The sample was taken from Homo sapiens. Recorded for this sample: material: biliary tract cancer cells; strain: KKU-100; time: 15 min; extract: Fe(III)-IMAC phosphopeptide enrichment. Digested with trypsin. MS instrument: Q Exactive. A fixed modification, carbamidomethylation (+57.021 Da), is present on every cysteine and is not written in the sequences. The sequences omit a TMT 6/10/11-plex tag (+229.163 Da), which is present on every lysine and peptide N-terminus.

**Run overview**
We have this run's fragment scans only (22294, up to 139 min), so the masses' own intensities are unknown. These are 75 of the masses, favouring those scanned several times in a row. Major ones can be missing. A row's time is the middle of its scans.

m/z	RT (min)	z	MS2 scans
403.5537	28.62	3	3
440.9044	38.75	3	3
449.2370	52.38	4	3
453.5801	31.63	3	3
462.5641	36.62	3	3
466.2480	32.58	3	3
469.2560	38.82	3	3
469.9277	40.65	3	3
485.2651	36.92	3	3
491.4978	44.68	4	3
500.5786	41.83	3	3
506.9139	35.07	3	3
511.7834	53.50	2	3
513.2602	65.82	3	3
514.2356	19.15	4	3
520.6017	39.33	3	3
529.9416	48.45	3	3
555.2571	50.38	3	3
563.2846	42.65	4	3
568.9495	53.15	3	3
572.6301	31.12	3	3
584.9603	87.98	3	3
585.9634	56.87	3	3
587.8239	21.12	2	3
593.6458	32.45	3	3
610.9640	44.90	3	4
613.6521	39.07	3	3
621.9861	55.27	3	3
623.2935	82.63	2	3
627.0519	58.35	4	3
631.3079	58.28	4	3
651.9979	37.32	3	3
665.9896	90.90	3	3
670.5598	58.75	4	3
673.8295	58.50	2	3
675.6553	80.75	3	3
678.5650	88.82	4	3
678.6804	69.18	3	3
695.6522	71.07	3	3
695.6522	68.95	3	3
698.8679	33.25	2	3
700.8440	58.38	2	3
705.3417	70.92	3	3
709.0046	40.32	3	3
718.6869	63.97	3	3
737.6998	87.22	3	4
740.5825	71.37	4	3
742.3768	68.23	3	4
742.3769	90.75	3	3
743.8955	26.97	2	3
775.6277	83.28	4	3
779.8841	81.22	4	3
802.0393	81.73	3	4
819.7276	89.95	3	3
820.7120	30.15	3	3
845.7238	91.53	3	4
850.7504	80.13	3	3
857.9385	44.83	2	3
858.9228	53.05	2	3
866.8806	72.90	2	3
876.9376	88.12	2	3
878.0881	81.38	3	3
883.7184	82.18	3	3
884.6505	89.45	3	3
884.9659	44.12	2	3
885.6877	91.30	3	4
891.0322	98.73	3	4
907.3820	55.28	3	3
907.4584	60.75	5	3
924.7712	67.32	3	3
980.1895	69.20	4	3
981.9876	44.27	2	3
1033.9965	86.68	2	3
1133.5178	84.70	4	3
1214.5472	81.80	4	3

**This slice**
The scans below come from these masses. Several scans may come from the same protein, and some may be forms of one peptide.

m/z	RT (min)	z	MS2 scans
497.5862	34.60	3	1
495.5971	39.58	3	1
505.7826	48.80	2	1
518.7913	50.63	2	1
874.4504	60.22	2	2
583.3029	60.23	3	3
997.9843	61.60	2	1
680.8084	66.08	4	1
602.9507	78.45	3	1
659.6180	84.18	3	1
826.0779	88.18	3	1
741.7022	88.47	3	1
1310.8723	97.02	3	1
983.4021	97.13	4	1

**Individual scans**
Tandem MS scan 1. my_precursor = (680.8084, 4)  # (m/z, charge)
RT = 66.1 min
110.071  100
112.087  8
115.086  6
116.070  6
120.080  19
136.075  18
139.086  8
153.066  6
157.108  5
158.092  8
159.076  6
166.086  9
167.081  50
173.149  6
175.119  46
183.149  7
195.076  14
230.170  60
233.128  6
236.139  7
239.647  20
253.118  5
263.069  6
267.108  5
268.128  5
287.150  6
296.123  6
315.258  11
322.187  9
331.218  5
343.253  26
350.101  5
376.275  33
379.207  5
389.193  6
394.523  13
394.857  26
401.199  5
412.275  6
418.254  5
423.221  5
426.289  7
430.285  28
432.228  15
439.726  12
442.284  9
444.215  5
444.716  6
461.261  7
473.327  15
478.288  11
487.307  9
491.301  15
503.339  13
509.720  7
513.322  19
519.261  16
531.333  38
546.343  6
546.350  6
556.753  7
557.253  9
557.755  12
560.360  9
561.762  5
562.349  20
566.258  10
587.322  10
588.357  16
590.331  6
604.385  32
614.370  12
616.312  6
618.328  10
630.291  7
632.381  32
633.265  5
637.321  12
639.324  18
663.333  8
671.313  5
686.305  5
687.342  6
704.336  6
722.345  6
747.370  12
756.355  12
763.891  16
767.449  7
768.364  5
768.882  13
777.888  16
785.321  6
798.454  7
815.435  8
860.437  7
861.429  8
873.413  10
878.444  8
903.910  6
Possible sequences:
* LSTTPS(ph)PTS(ph)SLHEDGVEDFRR (less likely, 30%)
* LSTTPS(ph)PTSS(ph)LHEDGVEDFRR (less likely, 30%)
* LSTTPS(ph)PT(ph)SSLHEDGVEDFRR (less likely, 25%)
The site of the modification is ambiguous.
Annotation (best match):
110.071 immonium H
112.087 immonium R-NH3
120.080 immonium F
157.108 y1-H2O
158.092 y1-NH3
175.119 y1
230.170 whole tag
239.647 y3(2+)
315.258 a1
331.218 y2
343.253 b1
412.275 b2-H2O
430.285 b2
439.726 y7(2+)
461.261 y3-NH3
478.288 y3
503.339 a3
513.322 b3-H2O
531.333 b3
561.762 y9(2+)
604.385 a4
614.370 b4-H2O
630.291 y10(2+)
632.381 b4
798.454 b6-H3PO4
860.437 y7-H2O
878.444 y7

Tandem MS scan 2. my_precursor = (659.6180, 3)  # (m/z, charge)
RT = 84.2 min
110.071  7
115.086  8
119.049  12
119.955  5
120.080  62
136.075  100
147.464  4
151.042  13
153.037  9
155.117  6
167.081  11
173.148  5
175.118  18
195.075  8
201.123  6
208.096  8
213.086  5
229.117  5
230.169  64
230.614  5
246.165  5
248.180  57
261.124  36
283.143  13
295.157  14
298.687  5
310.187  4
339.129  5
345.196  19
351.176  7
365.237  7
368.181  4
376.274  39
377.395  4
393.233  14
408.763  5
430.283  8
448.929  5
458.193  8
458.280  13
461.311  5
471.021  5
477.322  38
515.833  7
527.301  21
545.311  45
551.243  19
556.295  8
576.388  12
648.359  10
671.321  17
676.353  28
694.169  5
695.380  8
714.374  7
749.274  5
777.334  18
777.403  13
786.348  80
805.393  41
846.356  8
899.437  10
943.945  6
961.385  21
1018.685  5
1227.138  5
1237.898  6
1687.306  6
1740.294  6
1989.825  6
Possible sequences:
* DISMEIDS(ph)PENMMR (almost certain, 99%)
Annotation:
175.118 y1
230.169 whole tag
345.196 b1
430.283 a2
458.280 b2
527.301 b3-H2O
545.311 b3
551.243 y4
648.359 a4
676.353 b4
777.334 y6
777.403 a5
805.393 b5
846.356 y7-H3PO4
961.385 y8-H3PO4

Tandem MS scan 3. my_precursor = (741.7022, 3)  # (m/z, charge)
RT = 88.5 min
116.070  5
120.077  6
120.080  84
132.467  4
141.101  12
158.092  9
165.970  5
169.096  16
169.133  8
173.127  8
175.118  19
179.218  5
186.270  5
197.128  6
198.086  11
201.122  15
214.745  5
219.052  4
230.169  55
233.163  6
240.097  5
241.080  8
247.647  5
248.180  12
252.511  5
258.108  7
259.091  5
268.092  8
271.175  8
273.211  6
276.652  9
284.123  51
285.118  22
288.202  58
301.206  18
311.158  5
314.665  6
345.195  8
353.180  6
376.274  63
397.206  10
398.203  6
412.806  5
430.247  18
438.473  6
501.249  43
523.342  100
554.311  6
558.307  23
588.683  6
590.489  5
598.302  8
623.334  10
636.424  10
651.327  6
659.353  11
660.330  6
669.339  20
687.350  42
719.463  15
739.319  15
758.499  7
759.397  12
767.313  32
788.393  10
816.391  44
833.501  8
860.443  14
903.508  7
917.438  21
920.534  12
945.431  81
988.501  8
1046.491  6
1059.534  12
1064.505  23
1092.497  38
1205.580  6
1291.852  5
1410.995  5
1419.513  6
Possible sequences:
* AEQEEEFISNT(ph)LFK (highly likely, 95%)
Annotation:
120.080 immonium F
173.127 int IS-CO
201.122 int IS
230.169 whole tag
240.097 int EQ-H2O
241.080 int EE-H2O
258.108 int EQ
259.091 int EE
273.211 a1
301.206 b1
376.274 y1
430.247 b2
501.249 y6-NH3(2+)
523.342 y2
558.307 b3
636.424 y3
659.353 a4
669.339 b4-H2O
687.350 b4
719.463 y4-H3PO4
788.393 a5
816.391 b5
833.501 y5-H3PO4
917.438 a6
920.534 y6-H3PO4
945.431 b6
1064.505 a7
1092.497 b7
1205.580 b8

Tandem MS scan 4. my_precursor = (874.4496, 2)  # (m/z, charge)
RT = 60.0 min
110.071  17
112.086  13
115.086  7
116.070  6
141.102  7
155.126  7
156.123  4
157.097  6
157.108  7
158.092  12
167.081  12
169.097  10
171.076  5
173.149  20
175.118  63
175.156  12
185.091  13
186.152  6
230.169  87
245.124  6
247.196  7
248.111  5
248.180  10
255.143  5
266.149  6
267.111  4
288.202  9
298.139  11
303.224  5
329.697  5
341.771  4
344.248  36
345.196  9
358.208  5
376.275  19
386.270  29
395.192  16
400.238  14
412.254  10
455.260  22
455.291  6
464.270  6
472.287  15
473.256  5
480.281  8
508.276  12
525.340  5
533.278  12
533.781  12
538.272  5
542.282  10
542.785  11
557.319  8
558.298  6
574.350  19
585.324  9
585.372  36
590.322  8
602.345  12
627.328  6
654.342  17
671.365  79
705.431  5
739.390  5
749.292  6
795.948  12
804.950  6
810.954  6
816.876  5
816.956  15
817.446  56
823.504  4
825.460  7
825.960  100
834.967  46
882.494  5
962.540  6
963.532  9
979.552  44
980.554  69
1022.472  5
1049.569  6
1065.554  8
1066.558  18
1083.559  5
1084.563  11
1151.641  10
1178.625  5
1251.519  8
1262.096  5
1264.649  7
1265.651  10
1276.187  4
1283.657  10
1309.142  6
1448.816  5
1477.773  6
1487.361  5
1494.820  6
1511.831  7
Possible sequences:
* RSES(ph)PPAELPSLR (almost certain, 98%)
Annotation:
112.086 immonium R-NH3
157.108 y1-H2O
158.092 y1-NH3
175.118 y1
230.169 whole tag
266.149 int PPA
288.202 y2
298.139 int PAE
358.208 y3-NH3
386.270 b1
395.192 int PPAE
455.260 y4-NH3
455.291 b2-H2O
472.287 y4
508.276 int PPAEL
533.278 b8-H3PO4(2+)
533.781 b8-H3PO4(2+) isotope
574.350 a3
585.372 y5
602.345 b3
671.365 b4-H3PO4
825.460 precursor-H3PO4(2+)
882.494 y8
979.552 y9
1065.554 b8-H3PO4
1178.625 b9-H3PO4
1264.649 y12-H3PO4
1265.651 y12-H3PO4 isotope

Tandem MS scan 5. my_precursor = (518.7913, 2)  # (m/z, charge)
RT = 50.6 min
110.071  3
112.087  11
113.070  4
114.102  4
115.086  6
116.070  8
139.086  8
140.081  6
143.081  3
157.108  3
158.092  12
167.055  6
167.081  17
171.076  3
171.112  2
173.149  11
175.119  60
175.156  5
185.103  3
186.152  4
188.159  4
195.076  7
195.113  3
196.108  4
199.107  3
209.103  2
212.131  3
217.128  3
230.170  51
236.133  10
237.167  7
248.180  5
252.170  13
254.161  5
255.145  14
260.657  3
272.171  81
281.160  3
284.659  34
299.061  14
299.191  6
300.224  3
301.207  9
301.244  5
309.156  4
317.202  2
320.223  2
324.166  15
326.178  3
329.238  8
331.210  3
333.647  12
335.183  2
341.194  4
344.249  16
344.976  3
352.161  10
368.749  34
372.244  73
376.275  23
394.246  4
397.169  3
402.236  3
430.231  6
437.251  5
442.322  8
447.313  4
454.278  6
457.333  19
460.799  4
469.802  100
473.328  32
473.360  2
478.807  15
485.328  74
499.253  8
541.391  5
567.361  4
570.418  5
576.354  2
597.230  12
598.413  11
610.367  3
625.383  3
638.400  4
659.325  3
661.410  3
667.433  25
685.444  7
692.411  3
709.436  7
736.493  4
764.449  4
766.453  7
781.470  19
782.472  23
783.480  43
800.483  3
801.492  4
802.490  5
Possible sequences:
* VIVGS(ph)PR (more likely than not, 80%)
* VLVGS(ph)PR (less likely, 15%)
The sequence fits with Ile and with Leu.
Annotation (best match):
112.087 immonium R-NH3
157.108 y1-H2O
158.092 y1-NH3
175.119 y1
230.170 whole tag
254.161 y2-H2O
255.145 y2-NH3
272.171 y2
301.244 a1
329.238 b1
341.194 y3-H3PO4
442.322 b2
469.802 precursor-H3PO4(2+)
541.391 b3
570.418 a4
598.413 b4
610.367 y6-H3PO4
667.433 b5-H3PO4

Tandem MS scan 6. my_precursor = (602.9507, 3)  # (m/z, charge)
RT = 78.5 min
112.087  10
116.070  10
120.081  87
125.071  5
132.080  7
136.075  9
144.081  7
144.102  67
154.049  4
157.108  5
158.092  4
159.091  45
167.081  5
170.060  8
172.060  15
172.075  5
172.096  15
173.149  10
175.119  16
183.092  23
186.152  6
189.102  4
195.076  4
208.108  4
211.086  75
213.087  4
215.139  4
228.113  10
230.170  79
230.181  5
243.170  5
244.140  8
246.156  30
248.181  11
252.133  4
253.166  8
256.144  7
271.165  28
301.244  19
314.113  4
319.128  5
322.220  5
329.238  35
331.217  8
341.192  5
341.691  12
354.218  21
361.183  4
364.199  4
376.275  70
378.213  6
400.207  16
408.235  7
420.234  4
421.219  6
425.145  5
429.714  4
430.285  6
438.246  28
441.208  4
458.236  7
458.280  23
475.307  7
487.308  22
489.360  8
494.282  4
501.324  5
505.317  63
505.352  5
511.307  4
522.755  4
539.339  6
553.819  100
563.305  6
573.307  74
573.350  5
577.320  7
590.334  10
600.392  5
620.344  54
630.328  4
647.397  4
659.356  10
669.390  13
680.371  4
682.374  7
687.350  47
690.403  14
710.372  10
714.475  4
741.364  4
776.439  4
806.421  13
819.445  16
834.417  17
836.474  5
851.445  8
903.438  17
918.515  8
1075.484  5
Possible sequences:
* VEDNFS(ph)WDEK (almost certain, 99%)
Annotation:
120.081 immonium F
159.091 immonium W
230.170 whole tag
253.166 y2(2+)
301.244 a1
329.238 b1
376.275 y1
430.285 a2
458.280 b2
487.308 y2-H2O
505.317 y2
573.307 b3
620.344 y3
659.356 a4
687.350 b4
806.421 y4
834.417 b5
903.438 b6-H3PO4

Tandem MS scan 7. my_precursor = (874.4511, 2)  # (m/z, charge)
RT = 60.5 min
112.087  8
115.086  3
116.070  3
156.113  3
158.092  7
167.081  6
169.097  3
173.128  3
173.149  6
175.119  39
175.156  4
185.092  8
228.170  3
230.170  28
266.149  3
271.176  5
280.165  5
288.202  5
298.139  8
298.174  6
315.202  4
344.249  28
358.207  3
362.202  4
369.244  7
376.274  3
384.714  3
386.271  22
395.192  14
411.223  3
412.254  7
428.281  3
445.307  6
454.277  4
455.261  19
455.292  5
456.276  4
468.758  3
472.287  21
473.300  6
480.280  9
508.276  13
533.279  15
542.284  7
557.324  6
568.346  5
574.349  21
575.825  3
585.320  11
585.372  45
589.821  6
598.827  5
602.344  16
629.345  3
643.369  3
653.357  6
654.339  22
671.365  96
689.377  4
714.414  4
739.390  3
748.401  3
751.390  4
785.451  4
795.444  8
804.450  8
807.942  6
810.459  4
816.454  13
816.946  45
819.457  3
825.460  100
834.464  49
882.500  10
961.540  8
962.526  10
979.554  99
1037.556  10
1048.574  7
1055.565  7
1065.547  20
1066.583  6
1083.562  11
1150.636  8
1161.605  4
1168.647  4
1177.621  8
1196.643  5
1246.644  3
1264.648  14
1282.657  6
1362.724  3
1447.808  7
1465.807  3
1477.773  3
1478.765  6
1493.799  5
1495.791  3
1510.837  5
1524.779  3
Same precursor as scan 4. Recurring here: scan 4's b1, b3, y1, y2, y4, y5, y8 and y9.
Possible sequences:
* RSES(ph)PPAELPSLR (almost certain, 99%)
Annotation:
112.087 immonium R-NH3
158.092 y1-NH3
167.081 int PS-H2O
169.097 int PA
175.119 y1
185.092 int PS
230.170 whole tag
266.149 int PPA
271.176 y2-NH3
280.165 int LPS-H2O
288.202 y2
298.139 int PAE
298.174 int LPS
358.207 y3-NH3
384.714 y7-NH3(2+)
386.271 b1
395.192 int PPAE
411.223 int PAEL
445.307 a2
454.277 y4-H2O
455.261 y4-NH3
455.292 b2-H2O
456.276 b2-NH3
468.758 b7-H3PO4(2+)
472.287 y4
473.300 b2
508.276 int PPAEL
533.279 b8-H3PO4(2+)
568.346 y5-NH3
574.349 a3
585.320 b3-NH3
585.372 y5
589.821 b9-H3PO4(2+)
602.344 b3
671.365 b4-H3PO4
714.414 y6
785.451 y7
825.460 precursor-H3PO4(2+)
882.500 y8
961.540 y9-H2O
962.526 y9-NH3
979.554 y9
1048.574 y10-H3PO4
1065.547 b8-H3PO4
1177.621 y11-H3PO4
1264.648 y12-H3PO4
1362.724 b11-H3PO4

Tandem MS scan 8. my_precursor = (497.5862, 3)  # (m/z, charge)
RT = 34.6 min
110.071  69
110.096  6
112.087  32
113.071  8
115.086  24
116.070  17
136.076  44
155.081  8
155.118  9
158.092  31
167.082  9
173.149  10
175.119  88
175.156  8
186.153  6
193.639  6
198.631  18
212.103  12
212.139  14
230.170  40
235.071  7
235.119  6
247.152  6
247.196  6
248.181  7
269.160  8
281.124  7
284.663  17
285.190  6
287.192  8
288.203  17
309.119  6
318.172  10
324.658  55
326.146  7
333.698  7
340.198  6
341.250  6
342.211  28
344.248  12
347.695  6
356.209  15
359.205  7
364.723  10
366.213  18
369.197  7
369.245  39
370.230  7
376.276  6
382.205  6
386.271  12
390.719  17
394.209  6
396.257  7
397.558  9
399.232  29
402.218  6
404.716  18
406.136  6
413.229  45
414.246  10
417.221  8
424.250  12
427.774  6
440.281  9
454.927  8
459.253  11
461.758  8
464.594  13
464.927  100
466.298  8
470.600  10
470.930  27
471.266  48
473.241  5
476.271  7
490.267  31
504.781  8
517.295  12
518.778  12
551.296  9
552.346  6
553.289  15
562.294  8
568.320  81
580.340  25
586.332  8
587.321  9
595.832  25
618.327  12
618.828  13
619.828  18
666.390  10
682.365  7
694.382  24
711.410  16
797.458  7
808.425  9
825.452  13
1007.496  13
Possible sequences:
* RPNNNPGGS(ph)LR (almost certain, 99%)
Annotation:
112.087 immonium R-NH3
155.081 int PG
158.092 y1-NH3
175.119 y1
193.639 b1(2+)
212.103 int PN
230.170 whole tag
284.663 y6-H3PO4(2+)
288.203 y2
326.146 int PNN
347.695 b4-NH3(2+)
356.209 b4(2+)
386.271 b1
404.716 b5-NH3(2+)
413.229 b5(2+)
414.246 y4-H3PO4
461.758 b6(2+)
464.927 precursor-H3PO4(3+)
466.298 b2-NH3
471.266 y5-H3PO4
490.267 b7(2+)
518.778 b8(2+)
553.289 b9-H3PO4(2+)
568.320 y6-H3PO4
580.340 b3-NH3
682.365 y7-H3PO4
694.382 b4-NH3
711.410 b4
797.458 a5
808.425 b5-NH3
825.452 b5
1007.496 y10-H3PO4

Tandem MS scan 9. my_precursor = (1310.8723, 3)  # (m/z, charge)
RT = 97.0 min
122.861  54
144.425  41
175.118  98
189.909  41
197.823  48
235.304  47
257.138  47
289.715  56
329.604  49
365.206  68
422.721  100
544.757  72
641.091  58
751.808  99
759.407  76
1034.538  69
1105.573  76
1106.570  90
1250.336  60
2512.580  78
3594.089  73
Possible sequences:
* VREDDEDS(ph)DDDGSDEEIDES(ph)LAAQFLNSGNVR (about even, 50%)
* VREDDEDS(ph)DDDGS(ph)DEEIDESLAAQFLNSGNVR (less likely, 35%)
The site of the modification is ambiguous.
Annotation (best match):
175.118 y1
365.206 b4(2+)
422.721 b5(2+)
544.757 b7(2+)
751.808 b11-H3PO4(2+)
759.407 y7
1034.538 y9
1105.573 y10
1106.570 y10 isotope

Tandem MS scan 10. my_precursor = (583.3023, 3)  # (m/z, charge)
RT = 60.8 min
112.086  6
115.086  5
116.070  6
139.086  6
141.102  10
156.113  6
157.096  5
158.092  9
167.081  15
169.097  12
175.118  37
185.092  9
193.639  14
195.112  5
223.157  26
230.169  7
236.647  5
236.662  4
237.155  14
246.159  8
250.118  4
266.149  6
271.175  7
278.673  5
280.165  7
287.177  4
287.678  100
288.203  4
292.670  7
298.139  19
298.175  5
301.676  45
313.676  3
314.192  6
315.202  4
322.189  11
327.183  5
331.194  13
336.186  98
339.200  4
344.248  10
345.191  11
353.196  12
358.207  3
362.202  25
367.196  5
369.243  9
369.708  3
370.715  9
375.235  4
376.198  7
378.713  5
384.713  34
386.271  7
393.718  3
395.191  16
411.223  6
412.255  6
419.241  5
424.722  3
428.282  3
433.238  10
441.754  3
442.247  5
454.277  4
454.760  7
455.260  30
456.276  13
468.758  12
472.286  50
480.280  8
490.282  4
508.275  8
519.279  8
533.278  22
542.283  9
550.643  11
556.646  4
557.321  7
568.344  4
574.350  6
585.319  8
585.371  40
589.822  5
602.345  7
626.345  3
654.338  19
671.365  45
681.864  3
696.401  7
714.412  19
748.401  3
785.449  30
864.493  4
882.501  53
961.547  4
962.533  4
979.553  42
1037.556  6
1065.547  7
Same neutral mass as scan 4, at another charge. Recurring here: scan 4's b1, b3, y1, y2, y4, y5, y8 and y9.
Possible sequences:
* RSES(ph)PPAELPSLR (almost certain, 99%)
Annotation:
112.086 immonium R-NH3
141.102 int PA-CO
157.096 int PS-CO
158.092 y1-NH3
167.081 int PS-H2O
169.097 int PA
175.118 y1
185.092 int PS
193.639 b1(2+)
195.112 int PP
230.169 whole tag
236.647 y4(2+)
237.155 b2(2+)
266.149 int PPA
271.175 y2-NH3
280.165 int LPS-H2O
288.203 y2
292.670 b3-H2O(2+)
298.139 int PAE
298.175 int LPS
301.676 b3(2+)
336.186 b4-H3PO4(2+)
358.207 y3-NH3
375.235 y3
384.713 b5-H3PO4(2+)
386.271 b1
395.191 int PPAE
411.223 int PAEL
433.238 b6-H3PO4(2+)
441.754 y8(2+)
454.277 y4-H2O
455.260 y4-NH3
456.276 b2-NH3
468.758 b7-H3PO4(2+)
472.286 y4
490.282 y9(2+)
508.275 int PPAEL
533.278 b8-H3PO4(2+)
550.643 precursor-H3PO4(3+)
568.344 y5-NH3
574.350 a3
585.319 b3-NH3
585.371 y5
589.822 b9-H3PO4(2+)
602.345 b3
671.365 b4-H3PO4
681.864 b11-H3PO4(2+)
696.401 y6-H2O
714.412 y6
785.449 y7
864.493 y8-H2O
882.501 y8
961.547 y9-H2O
962.533 y9-NH3
979.553 y9
1065.547 b8-H3PO4

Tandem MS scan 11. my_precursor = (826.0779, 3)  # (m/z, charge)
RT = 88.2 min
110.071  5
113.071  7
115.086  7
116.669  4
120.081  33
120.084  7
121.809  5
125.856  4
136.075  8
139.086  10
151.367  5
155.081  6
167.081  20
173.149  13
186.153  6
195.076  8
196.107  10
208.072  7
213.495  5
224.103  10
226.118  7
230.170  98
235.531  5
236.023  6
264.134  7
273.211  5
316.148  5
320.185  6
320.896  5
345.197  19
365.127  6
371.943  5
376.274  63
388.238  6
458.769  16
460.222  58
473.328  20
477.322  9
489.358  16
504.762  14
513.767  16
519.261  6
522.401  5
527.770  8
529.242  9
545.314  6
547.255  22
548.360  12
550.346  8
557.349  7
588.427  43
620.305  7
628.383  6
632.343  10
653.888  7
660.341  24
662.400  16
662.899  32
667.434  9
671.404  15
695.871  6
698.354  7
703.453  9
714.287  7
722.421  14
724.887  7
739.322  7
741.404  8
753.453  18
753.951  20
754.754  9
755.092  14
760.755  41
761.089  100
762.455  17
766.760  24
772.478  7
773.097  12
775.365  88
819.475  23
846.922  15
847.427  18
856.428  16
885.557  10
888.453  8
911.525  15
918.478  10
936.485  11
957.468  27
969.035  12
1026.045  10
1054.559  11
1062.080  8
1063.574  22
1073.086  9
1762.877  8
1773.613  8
Possible sequences:
* DDSLDLS(ph)PQGRLS(ph)DVLK (almost certain, 99%)
Annotation:
230.170 whole tag
316.148 int DSL
345.197 b1
376.274 y1
460.222 b2
489.358 y2
519.261 a3
529.242 b3-H2O
547.255 b3
588.427 y3
632.343 a4
660.341 b4
662.400 y10-H3PO4(2+)
698.354 b11-H3PO4(2+)
703.453 y4
772.478 y5-H3PO4
775.365 b5
885.557 y6-H3PO4
888.453 b6
957.468 b7-H3PO4

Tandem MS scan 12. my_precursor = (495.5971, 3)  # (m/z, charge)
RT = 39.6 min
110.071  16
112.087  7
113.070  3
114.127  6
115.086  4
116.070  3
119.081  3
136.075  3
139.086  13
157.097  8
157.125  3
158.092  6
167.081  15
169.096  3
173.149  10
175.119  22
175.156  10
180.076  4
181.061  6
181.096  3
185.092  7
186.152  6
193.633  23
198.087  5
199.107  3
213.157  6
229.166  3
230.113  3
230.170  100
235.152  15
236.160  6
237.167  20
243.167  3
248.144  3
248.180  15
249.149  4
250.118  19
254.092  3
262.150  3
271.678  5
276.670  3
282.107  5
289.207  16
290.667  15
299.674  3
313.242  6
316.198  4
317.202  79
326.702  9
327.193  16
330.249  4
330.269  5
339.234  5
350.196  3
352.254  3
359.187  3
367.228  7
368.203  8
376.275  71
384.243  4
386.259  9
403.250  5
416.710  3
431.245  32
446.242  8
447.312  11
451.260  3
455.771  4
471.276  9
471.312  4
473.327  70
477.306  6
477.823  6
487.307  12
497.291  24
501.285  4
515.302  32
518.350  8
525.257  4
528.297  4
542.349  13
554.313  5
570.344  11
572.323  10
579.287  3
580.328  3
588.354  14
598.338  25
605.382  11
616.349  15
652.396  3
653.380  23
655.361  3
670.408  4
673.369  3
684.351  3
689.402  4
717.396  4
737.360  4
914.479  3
Possible sequences:
* SPTTTQS(ph)PK (almost certain, 99%)
Annotation:
230.170 whole tag
237.167 y2(2+)
271.678 y3-H3PO4(2+)
289.207 a1
317.202 b1
376.275 y1
386.259 a2
473.327 y2
487.307 a3
497.291 b3-H2O
515.302 b3
542.349 y3-H3PO4
588.354 a4
598.338 b4-H2O
616.349 b4
670.408 y4-H3PO4
689.402 a5
717.396 b5
914.479 b7-H3PO4

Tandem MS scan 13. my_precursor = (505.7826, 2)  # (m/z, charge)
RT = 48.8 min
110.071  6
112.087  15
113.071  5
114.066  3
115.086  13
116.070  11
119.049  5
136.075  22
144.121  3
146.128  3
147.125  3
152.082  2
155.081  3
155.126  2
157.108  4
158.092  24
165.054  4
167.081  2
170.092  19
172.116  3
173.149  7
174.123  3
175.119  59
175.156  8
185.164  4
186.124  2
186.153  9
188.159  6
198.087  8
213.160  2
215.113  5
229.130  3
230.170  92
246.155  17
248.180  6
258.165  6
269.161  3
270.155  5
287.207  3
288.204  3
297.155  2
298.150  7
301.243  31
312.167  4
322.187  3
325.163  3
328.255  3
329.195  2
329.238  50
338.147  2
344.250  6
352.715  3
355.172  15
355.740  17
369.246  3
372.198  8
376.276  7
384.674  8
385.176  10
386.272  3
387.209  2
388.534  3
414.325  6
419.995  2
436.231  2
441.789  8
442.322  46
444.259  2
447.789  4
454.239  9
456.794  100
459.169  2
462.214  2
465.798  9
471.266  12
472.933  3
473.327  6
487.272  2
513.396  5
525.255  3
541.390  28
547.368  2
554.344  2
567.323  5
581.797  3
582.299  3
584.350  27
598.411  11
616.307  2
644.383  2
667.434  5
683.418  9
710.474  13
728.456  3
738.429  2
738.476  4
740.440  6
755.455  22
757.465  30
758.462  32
Possible sequences:
* VIVGS(ph)AR (almost certain, 99%)
Annotation:
112.087 immonium R-NH3
157.108 y1-H2O
158.092 y1-NH3
175.119 y1
185.164 int IV-CO
213.160 int IV
229.130 y2-NH3
230.170 whole tag
246.155 y2
301.243 a1
329.238 b1
372.198 y4-H3PO4
414.325 a2
442.322 b2
456.794 precursor-H3PO4(2+)
471.266 y5-H3PO4
513.396 a3
541.390 b3
584.350 y6-H3PO4
598.411 b4
667.434 b5-H3PO4
738.476 b6-H3PO4

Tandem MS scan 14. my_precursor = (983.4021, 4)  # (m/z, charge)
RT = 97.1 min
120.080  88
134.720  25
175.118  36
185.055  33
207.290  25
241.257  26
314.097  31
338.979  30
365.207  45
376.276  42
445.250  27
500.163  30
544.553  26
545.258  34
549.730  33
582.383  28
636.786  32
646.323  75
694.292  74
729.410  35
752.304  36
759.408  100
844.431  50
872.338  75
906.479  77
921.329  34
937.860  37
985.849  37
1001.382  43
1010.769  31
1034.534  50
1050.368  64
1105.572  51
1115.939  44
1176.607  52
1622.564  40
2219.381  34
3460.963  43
Possible sequences:
* VREDDEDS(ph)DDDGS(ph)DEEIDESLAAQFLNSGNVR (highly likely, 90%)
Annotation:
120.080 immonium F
175.118 y1
365.207 b4(2+)
445.250 y4
646.323 y6
694.292 b10-H3PO4(2+)
729.410 b4
759.408 y7
844.431 b5
906.479 y8
921.329 b14-H3PO4(2+)
985.849 b15-H3PO4(2+)
1034.534 y9
1050.368 b16-H3PO4(2+)
1105.572 y10
1176.607 y11

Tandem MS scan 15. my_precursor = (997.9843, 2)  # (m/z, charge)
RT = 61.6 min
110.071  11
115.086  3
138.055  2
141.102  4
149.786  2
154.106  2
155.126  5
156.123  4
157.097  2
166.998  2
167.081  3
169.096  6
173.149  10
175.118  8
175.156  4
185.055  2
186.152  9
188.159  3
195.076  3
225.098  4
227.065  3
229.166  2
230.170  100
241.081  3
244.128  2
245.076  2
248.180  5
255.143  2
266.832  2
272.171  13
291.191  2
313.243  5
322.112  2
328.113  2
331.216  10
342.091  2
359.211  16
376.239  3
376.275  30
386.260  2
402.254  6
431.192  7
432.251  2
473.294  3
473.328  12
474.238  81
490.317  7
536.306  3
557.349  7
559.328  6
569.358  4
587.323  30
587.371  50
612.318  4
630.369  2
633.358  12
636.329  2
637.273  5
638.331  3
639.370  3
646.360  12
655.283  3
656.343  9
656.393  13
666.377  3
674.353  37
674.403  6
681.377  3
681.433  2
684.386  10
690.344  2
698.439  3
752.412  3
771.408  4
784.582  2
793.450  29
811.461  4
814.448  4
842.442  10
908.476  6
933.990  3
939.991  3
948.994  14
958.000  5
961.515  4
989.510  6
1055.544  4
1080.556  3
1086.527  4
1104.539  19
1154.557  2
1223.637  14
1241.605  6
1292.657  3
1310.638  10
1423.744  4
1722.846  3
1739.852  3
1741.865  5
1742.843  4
Possible sequences:
* EDLSPAFDHS(ph)PNK (almost certain, 99%)
Annotation:
110.071 immonium H
141.102 int PA-CO
169.096 int PA
230.170 whole tag
331.216 a1
359.211 b1
376.275 y1
431.192 int PAFD
473.294 y2-NH3
474.238 b2
490.317 y2
559.328 a3
569.358 y3-H2O
587.323 b3
587.371 y3
612.318 y9-H3PO4(2+)
646.360 a4
656.343 b4-H2O
656.393 y4-H3PO4
674.353 b4
771.408 b5
793.450 y5-H3PO4
814.448 a6
842.442 b6
908.476 y6-H3PO4
948.994 precursor-H3PO4(2+)
961.515 a7
989.510 b7
1055.544 y7-H3PO4
1086.527 b8-H2O
1104.539 b8
1223.637 y9-H3PO4
1241.605 b9
1423.744 y11-H3PO4

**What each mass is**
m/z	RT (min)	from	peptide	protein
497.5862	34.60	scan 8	RPNNNPGGS(ph)LR	TRIP12
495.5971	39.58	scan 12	SPTTTQS(ph)PK	TRIP12
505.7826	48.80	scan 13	VIVGS(ph)AR	RAB34
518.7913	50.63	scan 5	VIVGS(ph)PR (I or L uncertain)	RAB34 (or a close relative)
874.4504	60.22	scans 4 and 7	RSES(ph)PPAELPSLR	TRIP12
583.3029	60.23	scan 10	RSES(ph)PPAELPSLR	TRIP12
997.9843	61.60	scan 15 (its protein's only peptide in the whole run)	EDLSPAFDHS(ph)PNK	PTPN2 (rests on one peptide)
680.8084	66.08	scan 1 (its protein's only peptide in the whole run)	LSTTPS(ph)PTS(ph)SLHEDGVEDFRR (site uncertain)	TOX4 (rests on one peptide)
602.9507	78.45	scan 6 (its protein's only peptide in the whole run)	VEDNFS(ph)WDEK	ZNF397 (rests on one peptide)
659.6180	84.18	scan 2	DISMEIDS(ph)PENMMR	CCDC6
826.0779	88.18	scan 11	DDSLDLS(ph)PQGRLS(ph)DVLK	TRIP12
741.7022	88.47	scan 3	AEQEEEFISNT(ph)LFK	CCDC6
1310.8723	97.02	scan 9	VREDDEDS(ph)DDDGSDEEIDES(ph)LAAQFLNSGNVR (site uncertain)	TRIP12
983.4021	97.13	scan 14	VREDDEDS(ph)DDDGS(ph)DEEIDESLAAQFLNSGNVR	TRIP12

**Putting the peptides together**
- Scans 2 and 3: 2 peptides of Coiled-coil domain-containing protein 6 (CCDC6, Q16204). These scans cover residues 105-118 and 247-260 of its 474 residues.
- Scans 4, 7, 8, 9, 10, 11, 12 and 14: 5 peptides of E3 ubiquitin-protein ligase TRIP12 (TRIP12, Q14669). These scans cover residues 4-14, 309-321, 985-1001, 1030-1038 and 1310-1341 of its 1992 residues.
- Scans 5 and 13: 2 peptides of Ras-related protein Rab-34, isoform NARR (RAB34, P0DI83). These scans cover residues 36-42 and 119-125 of its 198 residues. 1 of the peptides could also come from a close relative.